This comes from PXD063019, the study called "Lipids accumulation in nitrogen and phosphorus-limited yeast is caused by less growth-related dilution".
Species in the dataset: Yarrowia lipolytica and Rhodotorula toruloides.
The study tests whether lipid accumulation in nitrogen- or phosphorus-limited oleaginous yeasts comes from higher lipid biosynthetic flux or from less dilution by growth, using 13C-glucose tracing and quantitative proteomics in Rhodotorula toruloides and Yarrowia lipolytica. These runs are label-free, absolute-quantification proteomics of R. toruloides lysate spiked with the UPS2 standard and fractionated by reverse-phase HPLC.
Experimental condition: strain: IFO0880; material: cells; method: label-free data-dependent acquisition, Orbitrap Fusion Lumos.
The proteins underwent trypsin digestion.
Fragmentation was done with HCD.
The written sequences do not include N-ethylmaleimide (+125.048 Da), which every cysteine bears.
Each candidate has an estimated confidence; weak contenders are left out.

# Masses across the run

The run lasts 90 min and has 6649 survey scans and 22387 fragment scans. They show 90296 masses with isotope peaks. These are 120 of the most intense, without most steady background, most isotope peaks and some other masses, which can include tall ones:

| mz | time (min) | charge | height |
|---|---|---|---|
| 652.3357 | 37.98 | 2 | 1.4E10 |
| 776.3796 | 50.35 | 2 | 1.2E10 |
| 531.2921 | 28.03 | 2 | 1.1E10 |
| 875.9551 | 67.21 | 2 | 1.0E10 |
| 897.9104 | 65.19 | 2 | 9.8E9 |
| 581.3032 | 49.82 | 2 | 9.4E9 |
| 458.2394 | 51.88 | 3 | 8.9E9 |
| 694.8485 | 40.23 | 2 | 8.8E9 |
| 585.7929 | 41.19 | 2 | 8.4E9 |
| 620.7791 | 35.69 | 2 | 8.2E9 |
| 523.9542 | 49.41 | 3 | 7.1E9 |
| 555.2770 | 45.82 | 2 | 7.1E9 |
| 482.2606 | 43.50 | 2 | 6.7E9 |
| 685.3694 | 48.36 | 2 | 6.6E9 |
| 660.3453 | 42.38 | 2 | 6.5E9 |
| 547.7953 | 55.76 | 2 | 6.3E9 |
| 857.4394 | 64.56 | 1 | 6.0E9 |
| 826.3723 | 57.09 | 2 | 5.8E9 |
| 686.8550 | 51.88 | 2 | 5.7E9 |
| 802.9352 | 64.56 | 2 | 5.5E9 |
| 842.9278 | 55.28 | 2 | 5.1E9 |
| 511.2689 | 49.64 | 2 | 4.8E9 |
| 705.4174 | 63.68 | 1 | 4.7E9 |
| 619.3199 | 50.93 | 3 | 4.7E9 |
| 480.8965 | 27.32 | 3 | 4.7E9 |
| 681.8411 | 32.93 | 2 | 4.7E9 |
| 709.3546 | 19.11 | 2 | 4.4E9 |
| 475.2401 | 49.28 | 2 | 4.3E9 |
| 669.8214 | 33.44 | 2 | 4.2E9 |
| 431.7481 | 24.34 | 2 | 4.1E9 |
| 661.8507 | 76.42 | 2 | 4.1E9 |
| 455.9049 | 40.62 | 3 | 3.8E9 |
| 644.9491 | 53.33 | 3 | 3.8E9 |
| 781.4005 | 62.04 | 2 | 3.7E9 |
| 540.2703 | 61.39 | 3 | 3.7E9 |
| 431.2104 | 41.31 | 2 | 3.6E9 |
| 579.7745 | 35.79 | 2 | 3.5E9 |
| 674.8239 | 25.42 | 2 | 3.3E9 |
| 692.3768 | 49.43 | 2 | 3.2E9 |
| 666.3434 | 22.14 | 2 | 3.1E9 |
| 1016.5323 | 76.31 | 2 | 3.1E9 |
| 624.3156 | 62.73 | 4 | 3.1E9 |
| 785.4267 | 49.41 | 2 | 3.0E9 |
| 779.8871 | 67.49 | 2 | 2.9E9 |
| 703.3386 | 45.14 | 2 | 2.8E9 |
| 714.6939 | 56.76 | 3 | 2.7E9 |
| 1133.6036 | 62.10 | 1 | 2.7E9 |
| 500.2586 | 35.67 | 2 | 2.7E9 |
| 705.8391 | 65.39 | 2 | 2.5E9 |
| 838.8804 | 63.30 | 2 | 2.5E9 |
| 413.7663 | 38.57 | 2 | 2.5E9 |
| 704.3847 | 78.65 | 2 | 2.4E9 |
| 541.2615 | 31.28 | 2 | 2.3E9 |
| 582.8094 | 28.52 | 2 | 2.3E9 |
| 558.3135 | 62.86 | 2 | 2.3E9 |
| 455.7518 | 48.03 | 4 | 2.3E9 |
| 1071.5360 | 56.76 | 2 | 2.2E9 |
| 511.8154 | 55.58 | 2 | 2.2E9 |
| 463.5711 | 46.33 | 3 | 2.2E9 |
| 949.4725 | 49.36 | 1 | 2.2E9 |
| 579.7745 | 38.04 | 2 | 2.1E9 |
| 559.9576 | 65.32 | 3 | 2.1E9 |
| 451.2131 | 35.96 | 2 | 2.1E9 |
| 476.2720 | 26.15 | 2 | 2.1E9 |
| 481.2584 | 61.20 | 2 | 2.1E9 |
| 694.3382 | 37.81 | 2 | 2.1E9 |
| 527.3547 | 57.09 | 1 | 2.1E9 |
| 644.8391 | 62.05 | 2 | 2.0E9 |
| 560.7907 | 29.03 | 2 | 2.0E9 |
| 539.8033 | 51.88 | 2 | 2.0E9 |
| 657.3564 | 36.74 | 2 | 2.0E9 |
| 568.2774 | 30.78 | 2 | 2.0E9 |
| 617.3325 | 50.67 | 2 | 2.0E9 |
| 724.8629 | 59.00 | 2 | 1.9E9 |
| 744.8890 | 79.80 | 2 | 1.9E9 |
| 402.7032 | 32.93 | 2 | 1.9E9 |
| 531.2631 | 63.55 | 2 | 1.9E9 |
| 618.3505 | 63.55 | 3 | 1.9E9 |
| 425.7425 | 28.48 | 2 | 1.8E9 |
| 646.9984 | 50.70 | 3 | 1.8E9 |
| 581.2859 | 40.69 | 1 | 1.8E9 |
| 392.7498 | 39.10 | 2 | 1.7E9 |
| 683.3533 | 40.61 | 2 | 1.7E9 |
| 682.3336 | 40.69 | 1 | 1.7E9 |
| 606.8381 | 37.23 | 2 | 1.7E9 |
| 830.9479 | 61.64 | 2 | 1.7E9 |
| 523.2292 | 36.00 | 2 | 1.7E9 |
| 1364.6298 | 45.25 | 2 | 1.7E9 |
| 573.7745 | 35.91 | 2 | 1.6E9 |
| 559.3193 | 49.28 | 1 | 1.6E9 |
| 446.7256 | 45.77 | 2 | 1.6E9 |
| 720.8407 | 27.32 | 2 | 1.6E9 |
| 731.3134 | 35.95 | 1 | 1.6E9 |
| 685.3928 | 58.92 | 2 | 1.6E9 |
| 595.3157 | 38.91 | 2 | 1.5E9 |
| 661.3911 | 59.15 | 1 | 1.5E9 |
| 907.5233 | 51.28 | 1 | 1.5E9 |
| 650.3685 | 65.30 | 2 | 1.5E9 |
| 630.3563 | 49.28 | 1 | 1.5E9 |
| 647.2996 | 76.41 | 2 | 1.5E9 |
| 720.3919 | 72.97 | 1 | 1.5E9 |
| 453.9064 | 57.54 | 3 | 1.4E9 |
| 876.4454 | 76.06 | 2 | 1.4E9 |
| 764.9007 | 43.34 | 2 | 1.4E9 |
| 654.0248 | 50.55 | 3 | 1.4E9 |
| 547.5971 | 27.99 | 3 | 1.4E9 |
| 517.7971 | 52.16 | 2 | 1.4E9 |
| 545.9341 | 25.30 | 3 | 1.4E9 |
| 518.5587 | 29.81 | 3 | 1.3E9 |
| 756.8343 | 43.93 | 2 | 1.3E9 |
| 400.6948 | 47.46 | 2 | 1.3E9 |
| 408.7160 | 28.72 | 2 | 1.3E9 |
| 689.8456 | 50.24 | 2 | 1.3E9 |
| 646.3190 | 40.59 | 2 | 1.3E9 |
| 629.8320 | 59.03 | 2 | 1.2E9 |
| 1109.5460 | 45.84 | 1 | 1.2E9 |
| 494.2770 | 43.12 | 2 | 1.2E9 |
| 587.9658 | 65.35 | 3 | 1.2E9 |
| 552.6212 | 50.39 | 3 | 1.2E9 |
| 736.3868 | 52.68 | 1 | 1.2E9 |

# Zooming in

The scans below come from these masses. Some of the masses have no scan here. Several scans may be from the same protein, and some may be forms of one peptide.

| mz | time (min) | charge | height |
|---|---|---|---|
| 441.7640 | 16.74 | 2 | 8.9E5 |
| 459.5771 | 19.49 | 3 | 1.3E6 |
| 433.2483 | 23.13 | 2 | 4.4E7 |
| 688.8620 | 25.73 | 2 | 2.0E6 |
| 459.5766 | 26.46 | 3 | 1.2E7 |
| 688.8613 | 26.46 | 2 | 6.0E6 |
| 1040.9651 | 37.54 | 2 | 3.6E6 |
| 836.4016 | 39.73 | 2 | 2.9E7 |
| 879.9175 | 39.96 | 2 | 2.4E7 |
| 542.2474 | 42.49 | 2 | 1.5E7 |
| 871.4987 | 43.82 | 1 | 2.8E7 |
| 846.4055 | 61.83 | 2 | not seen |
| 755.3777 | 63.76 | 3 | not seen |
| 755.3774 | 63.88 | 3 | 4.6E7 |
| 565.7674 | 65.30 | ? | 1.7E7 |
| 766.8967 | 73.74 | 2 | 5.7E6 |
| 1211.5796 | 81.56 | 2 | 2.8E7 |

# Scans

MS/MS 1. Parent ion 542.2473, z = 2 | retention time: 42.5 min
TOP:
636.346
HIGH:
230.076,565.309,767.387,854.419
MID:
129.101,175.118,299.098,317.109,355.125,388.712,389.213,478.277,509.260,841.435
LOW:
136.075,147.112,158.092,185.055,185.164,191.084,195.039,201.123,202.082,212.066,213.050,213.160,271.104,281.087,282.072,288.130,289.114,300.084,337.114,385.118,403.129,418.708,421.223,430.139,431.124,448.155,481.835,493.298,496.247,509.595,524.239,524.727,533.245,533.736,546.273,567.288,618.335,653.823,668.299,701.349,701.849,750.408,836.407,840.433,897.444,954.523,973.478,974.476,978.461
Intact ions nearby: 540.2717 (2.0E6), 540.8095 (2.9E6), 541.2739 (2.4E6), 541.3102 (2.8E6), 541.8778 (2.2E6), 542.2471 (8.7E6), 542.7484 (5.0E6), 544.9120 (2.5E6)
Best hit: DNSMASGFVR [0.99]
From: Cytochrome b-c1 complex subunit 2, mitochondrial (FGENESH: predicted gene_17.68, A0A0K3CP13)
Fragment annotation: 158.092 = y1-NH3+, 175.118 = y1+, 202.082 = a2+, 212.066 = b2-H2O+, 213.050 = b2-NH3+, 230.076 = b2+, 289.114 = a3+, 299.098 = b3-H2O+, 300.084 = b3-NH3+, 317.109 = b3+, 418.708 = y8-H2O++, 430.139 = b4-H2O+, 431.124 = b4-NH3+, 478.277 = y4+, 533.245 = parent-H2O++, 533.736 = parent-NH3++, 565.309 = y5+, 618.335 = y6-H2O+, 636.346 = y6+, 767.387 = y7+, 836.407 = y8-H2O+, 854.419 = y8+

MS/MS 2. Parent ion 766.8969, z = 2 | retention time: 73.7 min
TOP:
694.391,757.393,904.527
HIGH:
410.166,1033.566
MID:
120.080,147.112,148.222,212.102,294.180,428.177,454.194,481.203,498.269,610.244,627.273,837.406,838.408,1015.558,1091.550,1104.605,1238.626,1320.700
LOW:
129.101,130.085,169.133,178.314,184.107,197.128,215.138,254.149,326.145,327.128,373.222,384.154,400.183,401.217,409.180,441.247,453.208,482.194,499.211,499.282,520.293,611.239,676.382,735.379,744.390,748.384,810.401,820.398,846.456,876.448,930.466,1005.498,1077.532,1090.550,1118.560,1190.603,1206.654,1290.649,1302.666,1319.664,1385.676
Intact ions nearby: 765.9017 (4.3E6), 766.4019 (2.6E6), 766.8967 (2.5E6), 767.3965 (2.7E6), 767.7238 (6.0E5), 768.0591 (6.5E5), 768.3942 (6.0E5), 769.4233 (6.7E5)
Best hit: EIATLENEMIELK [0.90]
From: Cytochrome b-c1 complex subunit 2, mitochondrial (FGENESH: predicted gene_17.68, A0A0K3CP13)
Fragment annotation: 129.101 = y1-H2O+, 130.085 = y1-NH3+, 147.112 = y1+, 215.138 = a2+, 744.390 = y6-H2O+, 876.448 = y7+, 1005.498 = y8+, 1118.560 = y9+, 1290.649 = y11+

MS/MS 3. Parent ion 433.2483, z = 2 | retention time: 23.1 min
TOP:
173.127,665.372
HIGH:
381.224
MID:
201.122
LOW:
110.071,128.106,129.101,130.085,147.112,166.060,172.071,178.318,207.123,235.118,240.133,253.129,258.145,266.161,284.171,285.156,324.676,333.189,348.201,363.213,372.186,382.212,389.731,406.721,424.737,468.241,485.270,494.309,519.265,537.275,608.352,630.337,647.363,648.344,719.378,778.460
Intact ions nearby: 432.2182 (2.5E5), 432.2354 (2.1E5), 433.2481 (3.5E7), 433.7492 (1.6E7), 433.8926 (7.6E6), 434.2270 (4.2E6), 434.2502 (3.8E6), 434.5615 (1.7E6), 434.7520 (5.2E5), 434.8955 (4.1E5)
Best hit: SLGNLPHK [0.99]
From: Macrofage activating glycoprotein (AAT19DRAFT_8719, A0A2T0AI09)
Fragment annotation: 110.071 = H immonium, 129.101 = y1-H2O+, 130.085 = y1-NH3+, 147.112 = y1+, 172.071 = int GN, 173.127 = a2+, 201.122 = b2+, 207.123 = int PH-CO, 235.118 = int PH, 240.133 = b3-H2O+, 258.145 = b3+, 266.161 = y2-H2O+, 284.171 = y2+, 285.156 = int LGN, 324.676 = y6-NH3++, 333.189 = y6++, 348.201 = int LPH, 363.213 = y3-H2O+, 372.186 = b4+, 381.224 = y3+, 389.731 = y7++, 424.737 = parent-NH3++, 468.241 = b5-NH3+, 485.270 = b5+, 494.309 = y4+, 608.352 = y5+, 648.344 = y6-NH3+, 665.372 = y6+, 719.378 = b7+, 778.460 = y7+

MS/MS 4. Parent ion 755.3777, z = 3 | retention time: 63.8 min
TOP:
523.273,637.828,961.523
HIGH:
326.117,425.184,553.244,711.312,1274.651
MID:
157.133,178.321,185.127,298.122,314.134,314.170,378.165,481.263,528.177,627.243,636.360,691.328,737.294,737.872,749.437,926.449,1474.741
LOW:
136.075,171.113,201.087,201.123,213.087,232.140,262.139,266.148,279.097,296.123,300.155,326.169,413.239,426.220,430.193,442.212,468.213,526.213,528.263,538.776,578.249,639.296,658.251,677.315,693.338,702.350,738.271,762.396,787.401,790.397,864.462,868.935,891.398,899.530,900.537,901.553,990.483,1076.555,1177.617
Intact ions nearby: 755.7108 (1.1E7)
Best hit: LAEVDYVAEPTDPDLLPGHGR [0.99]
From: FGENESH: predicted gene_5.276 protein (FGENESH: predicted gene_5.276, A0A0K3CEA1)
Fragment annotation: 136.075 = Y immonium, 157.133 = a2+, 171.113 = int VA, 185.127 = b2+, 201.087 = int AE, 213.087 = int DP, 232.140 = y2+, 262.139 = y5++, 279.097 = int DY, 296.123 = int PTD-H2O, 300.155 = int AEV, 314.134 = int PTD, 314.170 = b3+, 326.169 = int PDL, 378.165 = int VDY, 413.239 = b4+, 426.220 = y4+, 481.263 = y9++, 523.273 = y5+, 526.213 = int PTDPD, 528.263 = b5+, 538.776 = y10++, 636.360 = y6+, 637.828 = y12++, 639.296 = int PTDPDL, 691.328 = b6+, 693.338 = y13-H2O++, 702.350 = y13++, 737.872 = y14++, 749.437 = y7+, 787.401 = y15++, 790.397 = b7+, 864.462 = y8+, 868.935 = y16++, 926.449 = y17++, 961.523 = y9+, 990.483 = b9+, 1076.555 = y10+, 1274.651 = y12+, 1474.741 = y14+

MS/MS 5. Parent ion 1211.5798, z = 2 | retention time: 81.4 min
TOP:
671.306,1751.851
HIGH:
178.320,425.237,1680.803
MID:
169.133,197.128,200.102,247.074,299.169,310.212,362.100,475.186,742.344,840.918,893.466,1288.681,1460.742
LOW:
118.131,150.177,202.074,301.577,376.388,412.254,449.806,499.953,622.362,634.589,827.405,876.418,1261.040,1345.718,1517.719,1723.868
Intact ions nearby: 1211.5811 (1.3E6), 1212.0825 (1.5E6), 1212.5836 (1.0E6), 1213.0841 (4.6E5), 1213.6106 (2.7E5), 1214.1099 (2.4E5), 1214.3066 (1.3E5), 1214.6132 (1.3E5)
Best hit: unknown

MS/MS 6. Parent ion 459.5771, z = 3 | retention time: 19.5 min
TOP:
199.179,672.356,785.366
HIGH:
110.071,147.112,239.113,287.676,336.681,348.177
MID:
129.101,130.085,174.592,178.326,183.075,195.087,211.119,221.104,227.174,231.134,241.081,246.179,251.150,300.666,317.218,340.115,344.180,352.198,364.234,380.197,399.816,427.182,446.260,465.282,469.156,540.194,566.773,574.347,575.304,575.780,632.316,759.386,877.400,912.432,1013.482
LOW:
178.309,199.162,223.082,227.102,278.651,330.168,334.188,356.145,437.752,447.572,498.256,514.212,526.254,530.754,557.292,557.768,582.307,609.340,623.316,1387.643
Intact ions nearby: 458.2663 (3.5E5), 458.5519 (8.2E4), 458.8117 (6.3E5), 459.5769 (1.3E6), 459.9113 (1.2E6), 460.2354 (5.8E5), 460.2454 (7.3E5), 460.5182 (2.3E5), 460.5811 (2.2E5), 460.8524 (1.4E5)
Best hit: IIHTH(ox)SPEEAVK [0.90]
From: ornithine carbamoyltransferase (AAT19DRAFT_13302, A0A2T0AE55)
Fragment annotation: 110.071 = H immonium, 129.101 = y1-H2O+, 130.085 = y1-NH3+, 147.112 = y1+, 199.179 = a2+, 211.119 = int HT-CO, 221.104 = int HT-H2O, 227.102 = int PE, 227.174 = b2+, 239.113 = int HT, 246.179 = y2+, 251.150 = int IH, 300.666 = b5-H2O++, 317.218 = y3+, 334.188 = int IHT-H2O, 336.681 = y6++, 344.180 = b6-H2O++, 352.198 = int IHT, 356.145 = int PEE, 364.234 = b3+, 380.197 = y7++, 427.182 = int PEEA, 446.260 = y4+, 465.282 = b4+, 530.754 = b9++, 557.292 = y5-H2O+, 566.773 = y10-H2O++, 575.304 = y5+, 575.780 = y10++, 623.316 = y11-H2O++, 632.316 = y11++, 672.356 = y6+, 759.386 = y7+, 912.432 = y8+, 1013.482 = y9+

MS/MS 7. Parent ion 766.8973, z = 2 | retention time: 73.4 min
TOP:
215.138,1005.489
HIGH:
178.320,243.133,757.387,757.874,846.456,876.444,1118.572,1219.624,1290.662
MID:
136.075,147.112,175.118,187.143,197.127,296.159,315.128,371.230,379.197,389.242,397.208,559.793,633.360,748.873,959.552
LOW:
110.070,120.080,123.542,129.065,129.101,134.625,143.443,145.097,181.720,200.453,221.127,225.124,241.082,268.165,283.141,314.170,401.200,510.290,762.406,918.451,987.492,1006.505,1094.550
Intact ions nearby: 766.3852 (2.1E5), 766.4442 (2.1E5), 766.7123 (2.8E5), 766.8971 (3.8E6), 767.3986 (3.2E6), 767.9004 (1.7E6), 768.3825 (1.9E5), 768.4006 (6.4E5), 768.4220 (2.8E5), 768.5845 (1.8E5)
Same precursor as scan 2 and at about the same time. Recurring here: that scan's y1+, y7+, y8+, y9+ and y11+.
Best hit: EIATLENEMIELK [0.99]
From: Cytochrome b-c1 complex subunit 2, mitochondrial (FGENESH: predicted gene_17.68, A0A0K3CP13)
Fragment annotation: 129.101 = y1-H2O+, 147.112 = y1+, 215.138 = a2+, 225.124 = b2-H2O+, 243.133 = b2+, 296.159 = b3-H2O+, 314.170 = b3+, 371.230 = y3-H2O+, 389.242 = y3+, 397.208 = b4-H2O+, 510.290 = b5-H2O+, 559.793 = y9++, 633.360 = y5+, 762.406 = y6+, 876.444 = y7+, 987.492 = y8-H2O+, 1005.489 = y8+, 1118.572 = y9+, 1219.624 = y10+, 1290.662 = y11+

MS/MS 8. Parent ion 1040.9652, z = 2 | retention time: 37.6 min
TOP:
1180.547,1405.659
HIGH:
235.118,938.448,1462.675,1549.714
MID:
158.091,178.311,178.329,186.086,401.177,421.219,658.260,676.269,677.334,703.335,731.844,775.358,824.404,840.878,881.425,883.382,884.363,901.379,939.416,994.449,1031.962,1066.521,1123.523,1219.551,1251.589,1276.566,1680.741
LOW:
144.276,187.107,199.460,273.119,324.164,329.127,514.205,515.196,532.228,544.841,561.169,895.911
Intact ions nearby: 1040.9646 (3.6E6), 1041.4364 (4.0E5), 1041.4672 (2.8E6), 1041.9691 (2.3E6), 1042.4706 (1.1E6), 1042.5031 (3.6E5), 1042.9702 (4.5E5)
Best hit: NASQMSGPGAGGQGGFGAQPHPA [0.99]
From: FGENESH: predicted gene_5.276 protein (FGENESH: predicted gene_5.276, A0A0K3CEA1)
Fragment annotation: 158.091 = a2+, 186.086 = b2+, 187.107 = y2+, 235.118 = int PH, 273.119 = b3+, 324.164 = y3+, 401.177 = b4+, 421.219 = y4+, 514.205 = b5-H2O+, 515.196 = b5-NH3+, 658.260 = b7-H2O+, 676.269 = b7+, 677.334 = y7+, 703.335 = y16++, 731.844 = y17++, 775.358 = y18++, 824.404 = y8+, 840.878 = y19++, 881.425 = y9+, 884.363 = b10-NH3+, 895.911 = y20-H2O++, 901.379 = b10+, 938.448 = y10+, 1031.962 = parent-H2O++, 1123.523 = y12+, 1180.547 = y13+, 1251.589 = y14+, 1405.659 = y16+, 1462.675 = y17+, 1549.714 = y18+, 1680.741 = y19+

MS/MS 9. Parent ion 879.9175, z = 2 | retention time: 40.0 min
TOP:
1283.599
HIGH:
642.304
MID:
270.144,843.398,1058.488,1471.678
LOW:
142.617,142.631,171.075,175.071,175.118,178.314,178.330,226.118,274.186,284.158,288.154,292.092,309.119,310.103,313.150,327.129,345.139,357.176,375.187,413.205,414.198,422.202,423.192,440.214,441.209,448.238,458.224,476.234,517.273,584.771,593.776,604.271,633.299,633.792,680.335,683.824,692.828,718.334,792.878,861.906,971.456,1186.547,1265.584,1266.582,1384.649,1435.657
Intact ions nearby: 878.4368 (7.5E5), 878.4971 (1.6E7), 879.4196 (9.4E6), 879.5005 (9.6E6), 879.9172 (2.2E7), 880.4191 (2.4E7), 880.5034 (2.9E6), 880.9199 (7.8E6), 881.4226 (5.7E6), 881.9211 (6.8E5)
Best hit: SSISTPQSQYYGGEVR [0.99]
From: Cytochrome b-c1 complex subunit 2, mitochondrial (FGENESH: predicted gene_17.68, A0A0K3CP13)
Fragment annotation: 175.071 = b2+, 175.118 = y1+, 226.118 = int PQ, 270.144 = b3-H2O+, 274.186 = y2+, 288.154 = b3+, 313.150 = int PQS, 357.176 = b4-H2O+, 375.187 = b4+, 414.198 = int STPQ, 441.209 = int PQSQ, 448.238 = a5+, 458.224 = b5-H2O+, 476.234 = b5+, 517.273 = y5+, 584.771 = y10-H2O++, 593.776 = y10++, 604.271 = int PQSQY, 633.299 = y11-H2O++, 633.792 = y11-NH3++, 642.304 = y11++, 680.335 = y6+, 683.824 = y12-H2O++, 692.828 = y12++, 792.878 = y14++, 843.398 = y7+, 971.456 = y8+, 1058.488 = y9+, 1186.547 = y10+, 1265.584 = y11-H2O+, 1266.582 = y11-NH3+, 1283.599 = y11+, 1384.649 = y12+, 1471.678 = y13+

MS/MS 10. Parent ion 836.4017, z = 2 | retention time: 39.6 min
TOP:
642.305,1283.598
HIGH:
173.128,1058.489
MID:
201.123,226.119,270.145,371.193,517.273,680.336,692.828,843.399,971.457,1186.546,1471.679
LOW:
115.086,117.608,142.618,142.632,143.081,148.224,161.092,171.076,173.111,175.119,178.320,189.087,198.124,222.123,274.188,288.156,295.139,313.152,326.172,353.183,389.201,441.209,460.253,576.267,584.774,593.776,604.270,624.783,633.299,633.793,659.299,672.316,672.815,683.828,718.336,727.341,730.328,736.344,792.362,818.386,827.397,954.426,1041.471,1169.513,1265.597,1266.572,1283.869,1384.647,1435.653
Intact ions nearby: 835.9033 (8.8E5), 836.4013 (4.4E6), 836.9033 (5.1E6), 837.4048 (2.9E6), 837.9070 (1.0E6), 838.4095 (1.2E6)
Relative to scan 9, the neutral mass is about 87.03 Da lighter. The peaks in common include scan 9's y9+, y10+, y10++, y11+, y11++, y12+, y12++ and y13+. Moved by the same mass: scan 9's b3+ to 201.123 (b2+ here), b4+ to 288.156 (b3+ here), b5+ to 389.201 (b4+ here).
Best hit: SISTPQSQYYGGEVR [0.99]
From: Cytochrome b-c1 complex subunit 2, mitochondrial (FGENESH: predicted gene_17.68, A0A0K3CP13)
Fragment annotation: 161.092 = int ST-CO, 171.076 = int ST-H2O, 173.128 = a2+, 175.119 = y1+, 189.087 = int ST, 198.124 = int PQ-CO, 201.123 = b2+, 226.119 = int PQ, 270.145 = b3-H2O+, 274.188 = y2+, 288.156 = b3+, 295.139 = int PQS-H2O, 313.152 = int PQS, 371.193 = b4-H2O+, 389.201 = b4+, 441.209 = int PQSQ, 460.253 = y4+, 517.273 = y5+, 584.774 = y10-H2O++, 593.776 = y10++, 604.270 = int PQSQY, 633.299 = y11-H2O++, 633.793 = y11-NH3++, 642.305 = y11++, 680.336 = y6+, 683.828 = y12-H2O++, 692.828 = y12++, 727.341 = y13-H2O++, 736.344 = y13++, 827.397 = parent-H2O++, 843.399 = y7+, 954.426 = y8-NH3+, 971.457 = y8+, 1041.471 = y9-NH3+, 1058.489 = y9+, 1169.513 = y10-NH3+, 1186.546 = y10+, 1265.597 = y11-H2O+, 1266.572 = y11-NH3+, 1283.598 = y11+, 1384.647 = y12+, 1471.679 = y13+

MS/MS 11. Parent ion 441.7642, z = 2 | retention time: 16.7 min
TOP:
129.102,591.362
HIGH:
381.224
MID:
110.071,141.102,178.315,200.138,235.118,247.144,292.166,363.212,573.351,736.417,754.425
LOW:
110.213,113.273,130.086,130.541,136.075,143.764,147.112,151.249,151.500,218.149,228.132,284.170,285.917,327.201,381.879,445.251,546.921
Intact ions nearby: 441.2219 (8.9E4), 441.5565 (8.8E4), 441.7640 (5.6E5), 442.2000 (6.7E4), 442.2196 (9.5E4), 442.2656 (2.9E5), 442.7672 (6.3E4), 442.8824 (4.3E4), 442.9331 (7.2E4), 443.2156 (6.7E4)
Best hit: KYPLPHK [0.90]
From: BY PROTMAP: gi|472581615|gb|EMS19343.1| 20S proteasome subunit alpha 3 [Rhodosporidium toruloides NP11] gi|647403034|emb|CDR49208.1| RHTO0S24e00738g1_1 [Rhodosporidium toruloides] (FGENESH: predicted gene_9.484, A0A0K3CKT1)
Fragment annotation: 110.071 = H immonium, 129.102 = y1-H2O+, 130.086 = y1-NH3+, 136.075 = Y immonium, 147.112 = y1+, 235.118 = int PH, 284.170 = y2+, 292.166 = b2+, 363.212 = y3-H2O+, 381.224 = y3+, 591.362 = y5+, 736.417 = b6+, 754.425 = y6+

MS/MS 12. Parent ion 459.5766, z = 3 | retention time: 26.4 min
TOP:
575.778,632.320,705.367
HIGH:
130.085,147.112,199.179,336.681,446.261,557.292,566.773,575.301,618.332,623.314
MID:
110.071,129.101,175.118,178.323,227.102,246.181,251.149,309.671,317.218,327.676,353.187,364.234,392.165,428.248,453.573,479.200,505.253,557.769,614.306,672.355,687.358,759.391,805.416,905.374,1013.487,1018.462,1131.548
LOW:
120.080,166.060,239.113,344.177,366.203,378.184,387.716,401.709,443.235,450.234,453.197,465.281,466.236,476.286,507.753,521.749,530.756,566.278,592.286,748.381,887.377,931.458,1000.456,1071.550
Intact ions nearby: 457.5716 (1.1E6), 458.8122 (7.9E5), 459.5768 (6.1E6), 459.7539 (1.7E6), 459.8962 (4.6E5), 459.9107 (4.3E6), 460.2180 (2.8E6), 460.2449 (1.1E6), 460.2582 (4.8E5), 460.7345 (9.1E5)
Same precursor as scan 6, but 7 min later. Shared peaks include that scan's y4+, y5+, y6+, y6++, y7+, y9+, y10++ and y11++.
Best hit: IIHTH(ox)SPEEAVK [0.90]
From: ornithine carbamoyltransferase (AAT19DRAFT_13302, A0A2T0AE55)
Fragment annotation: 110.071 = H immonium, 129.101 = y1-H2O+, 130.085 = y1-NH3+, 147.112 = y1+, 199.179 = a2+, 227.102 = int PE, 239.113 = int HT, 246.181 = y2+, 251.149 = int IH, 309.671 = b5++, 317.218 = y3+, 327.676 = y6-H2O++, 336.681 = y6++, 344.177 = b6-H2O++, 353.187 = b6++, 364.234 = b3+, 392.165 = int HTH(ox), 401.709 = b7++, 428.248 = y4-H2O+, 446.261 = y4+, 453.573 = parent-H2O+++, 465.281 = b4+, 466.236 = b8++, 479.200 = int HTH(ox)S, 505.253 = int IHTH(ox), 521.749 = b9-H2O++, 530.756 = b9++, 557.292 = y5-H2O+, 566.278 = b10++, 566.773 = y10-H2O++, 575.301 = y5+, 575.778 = y10++, 618.332 = b5+, 623.314 = y11-H2O++, 632.320 = y11++, 672.355 = y6+, 687.358 = b6-H2O+, 705.367 = b6+, 759.391 = y7+, 931.458 = b8+, 1013.487 = y9+, 1131.548 = b10+

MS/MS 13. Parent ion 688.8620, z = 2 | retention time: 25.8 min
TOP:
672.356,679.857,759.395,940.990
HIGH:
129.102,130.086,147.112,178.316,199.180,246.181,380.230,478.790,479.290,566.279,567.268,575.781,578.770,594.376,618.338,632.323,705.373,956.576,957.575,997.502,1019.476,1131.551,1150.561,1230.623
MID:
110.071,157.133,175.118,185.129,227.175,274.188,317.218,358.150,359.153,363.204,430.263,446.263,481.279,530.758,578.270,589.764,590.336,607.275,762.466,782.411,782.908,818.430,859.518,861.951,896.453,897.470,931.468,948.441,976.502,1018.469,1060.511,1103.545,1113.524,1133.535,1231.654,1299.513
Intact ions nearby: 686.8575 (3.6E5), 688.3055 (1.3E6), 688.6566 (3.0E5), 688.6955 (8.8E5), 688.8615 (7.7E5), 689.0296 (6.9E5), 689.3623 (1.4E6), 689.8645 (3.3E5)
Same neutral mass as scan 6, at another charge, but 6 min later. A modification may sit on another residue here, which would move the fragments between the two sites. Shared peaks include scan 6's y1+, y2+, y3+, y4+, y6+, y7+, y10++ and y11++.
Best hit: IIH(ox)THSPEEAVK [0.90]
From: ornithine carbamoyltransferase (AAT19DRAFT_13302, A0A2T0AE55)
Fragment annotation: 110.071 = H immonium, 129.102 = y1-H2O+, 130.086 = y1-NH3+, 147.112 = y1+, 199.180 = a2+, 227.175 = b2+, 246.181 = y2+, 317.218 = y3+, 380.230 = b3+, 446.263 = y4+, 481.279 = b4+, 530.758 = b9++, 566.279 = b10++, 567.268 = y10-NH3++, 575.781 = y10++, 618.338 = b5+, 632.323 = y11++, 672.356 = y6+, 679.857 = parent-H2O++, 705.373 = b6+, 759.395 = y7+, 896.453 = y8+, 931.468 = b8+, 997.502 = y9+, 1060.511 = b9+, 1113.524 = b10-H2O+, 1131.551 = b10+, 1133.535 = y10-NH3+, 1150.561 = y10+, 1230.623 = b11+

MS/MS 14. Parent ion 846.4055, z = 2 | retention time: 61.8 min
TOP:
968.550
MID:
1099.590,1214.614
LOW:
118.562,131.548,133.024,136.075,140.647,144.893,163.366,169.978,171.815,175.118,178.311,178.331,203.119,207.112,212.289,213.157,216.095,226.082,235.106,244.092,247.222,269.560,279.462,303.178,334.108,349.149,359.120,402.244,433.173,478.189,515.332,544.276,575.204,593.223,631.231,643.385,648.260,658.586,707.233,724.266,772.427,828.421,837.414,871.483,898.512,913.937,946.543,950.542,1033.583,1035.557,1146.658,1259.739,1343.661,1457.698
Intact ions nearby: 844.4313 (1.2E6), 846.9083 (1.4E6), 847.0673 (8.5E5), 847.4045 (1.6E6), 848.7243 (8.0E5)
Best hit: AYNEDMPVEQLVQR [0.99]
From: BY PROTMAP: gi|472581615|gb|EMS19343.1| 20S proteasome subunit alpha 3 [Rhodosporidium toruloides NP11] gi|647403034|emb|CDR49208.1| RHTO0S24e00738g1_1 [Rhodosporidium toruloides] (FGENESH: predicted gene_9.484, A0A0K3CKT1)
Fragment annotation: 136.075 = Y immonium, 175.118 = y1+, 207.112 = a2+, 213.157 = int LV, 216.095 = int NE-CO, 226.082 = int NE-H2O, 235.106 = b2+, 244.092 = int NE, 303.178 = y2+, 349.149 = b3+, 359.120 = int NED, 402.244 = y3+, 478.189 = b4+, 515.332 = y4+, 575.204 = b5-H2O+, 593.223 = b5+, 643.385 = y5+, 707.233 = b6-NH3+, 724.266 = b6+, 772.427 = y6+, 871.483 = y7+, 950.542 = y8-H2O+, 968.550 = y8+, 1099.590 = y9+, 1214.614 = y10+, 1343.661 = y11+, 1457.698 = y12+

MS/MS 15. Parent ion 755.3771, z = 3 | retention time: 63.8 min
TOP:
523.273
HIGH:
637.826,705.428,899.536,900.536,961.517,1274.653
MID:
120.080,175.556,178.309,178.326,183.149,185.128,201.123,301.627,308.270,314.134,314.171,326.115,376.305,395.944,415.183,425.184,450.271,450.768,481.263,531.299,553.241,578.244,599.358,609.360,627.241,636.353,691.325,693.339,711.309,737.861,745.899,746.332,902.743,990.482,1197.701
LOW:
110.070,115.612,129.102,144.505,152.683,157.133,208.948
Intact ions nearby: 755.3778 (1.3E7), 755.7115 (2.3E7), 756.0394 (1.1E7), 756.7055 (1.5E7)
Same precursor as scan 4 and at about the same time. The peaks in common include scan 4's b9+, y5+, y6+, y9+, y9++, y12+, y12++ and y14++.
Best hit: LAEVDYVAEPTDPDLLPGHGR [0.90]
From: FGENESH: predicted gene_5.276 protein (FGENESH: predicted gene_5.276, A0A0K3CEA1)
Fragment annotation: 110.070 = H immonium, 157.133 = a2+, 185.128 = b2+, 314.134 = int PTD, 314.171 = b3+, 415.183 = int AEVD, 481.263 = y9++, 523.273 = y5+, 636.353 = y6+, 637.826 = y12++, 691.325 = b6+, 693.339 = y13-H2O++, 737.861 = y14++, 961.517 = y9+, 990.482 = b9+, 1274.653 = y12+

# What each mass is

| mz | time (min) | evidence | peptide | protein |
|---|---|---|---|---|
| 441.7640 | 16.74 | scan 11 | KYPLPHK | BY PROTMAP: gi|472581615|gb|EMS19343.1| 20S proteasome subunit alpha 3 [Rhodosporidium toruloides NP11] gi|647403034|emb|CDR49208.1| RHTO0S24e00738g1_1 [Rhodosporidium toruloides] (A0A0K3CKT1) |
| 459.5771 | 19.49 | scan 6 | IIHTH(ox)SPEEAVK | ornithine carbamoyltransferase (A0A2T0AE55) |
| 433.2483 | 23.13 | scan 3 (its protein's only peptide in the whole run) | SLGNLPHK | Macrofage activating glycoprotein (A0A2T0AI09) (rests on one peptide) |
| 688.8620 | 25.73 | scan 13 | IIH(ox)THSPEEAVK | ornithine carbamoyltransferase (A0A2T0AE55) |
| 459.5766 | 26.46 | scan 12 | IIHTH(ox)SPEEAVK | ornithine carbamoyltransferase (A0A2T0AE55) |
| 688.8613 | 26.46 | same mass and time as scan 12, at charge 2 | IIHTH(ox)SPEEAVK | ornithine carbamoyltransferase (A0A2T0AE55) |
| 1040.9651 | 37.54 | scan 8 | NASQMSGPGAGGQGGFGAQPHPA | FGENESH: predicted gene_5.276 protein (A0A0K3CEA1) |
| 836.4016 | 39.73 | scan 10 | SISTPQSQYYGGEVR | Cytochrome b-c1 complex subunit 2, mitochondrial (A0A0K3CP13) |
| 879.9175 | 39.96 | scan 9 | SSISTPQSQYYGGEVR | Cytochrome b-c1 complex subunit 2, mitochondrial (A0A0K3CP13) |
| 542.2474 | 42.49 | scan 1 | DNSMASGFVR | Cytochrome b-c1 complex subunit 2, mitochondrial (A0A0K3CP13) |
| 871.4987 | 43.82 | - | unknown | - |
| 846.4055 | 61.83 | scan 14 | AYNEDMPVEQLVQR | BY PROTMAP: gi|472581615|gb|EMS19343.1| 20S proteasome subunit alpha 3 [Rhodosporidium toruloides NP11] gi|647403034|emb|CDR49208.1| RHTO0S24e00738g1_1 [Rhodosporidium toruloides] (A0A0K3CKT1) |
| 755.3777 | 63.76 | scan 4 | LAEVDYVAEPTDPDLLPGHGR | FGENESH: predicted gene_5.276 protein (A0A0K3CEA1) |
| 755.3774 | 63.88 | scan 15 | LAEVDYVAEPTDPDLLPGHGR | FGENESH: predicted gene_5.276 protein (A0A0K3CEA1) |
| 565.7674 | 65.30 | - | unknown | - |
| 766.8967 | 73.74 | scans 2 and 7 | EIATLENEMIELK | Cytochrome b-c1 complex subunit 2, mitochondrial (A0A0K3CP13) |
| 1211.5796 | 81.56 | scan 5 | unknown | - |

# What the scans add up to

- Scans 1, 2, 7, 9 and 10: 4 peptides of Cytochrome b-c1 complex subunit 2, mitochondrial (FGENESH: predicted gene_17.68, A0A0K3CP13). These scans cover residues 232-247, 625-637 and 1013-1022 of its 1176 residues.
- Scans 4, 8 and 15: 2 peptides of FGENESH: predicted gene_5.276 protein (FGENESH: predicted gene_5.276, A0A0K3CEA1). These scans cover residues 244-287 of its 411 residues.
- Scans 11 and 14: 2 peptides of BY PROTMAP: gi|472581615|gb|EMS19343.1| 20S proteasome subunit alpha 3 [Rhodosporidium toruloides NP11] gi|647403034|emb|CDR49208.1| RHTO0S24e00738g1_1 [Rhodosporidium toruloides] (FGENESH: predicted gene_9.484, A0A0K3CKT1). These scans cover residues 96-102 and 163-176 of its 319 residues.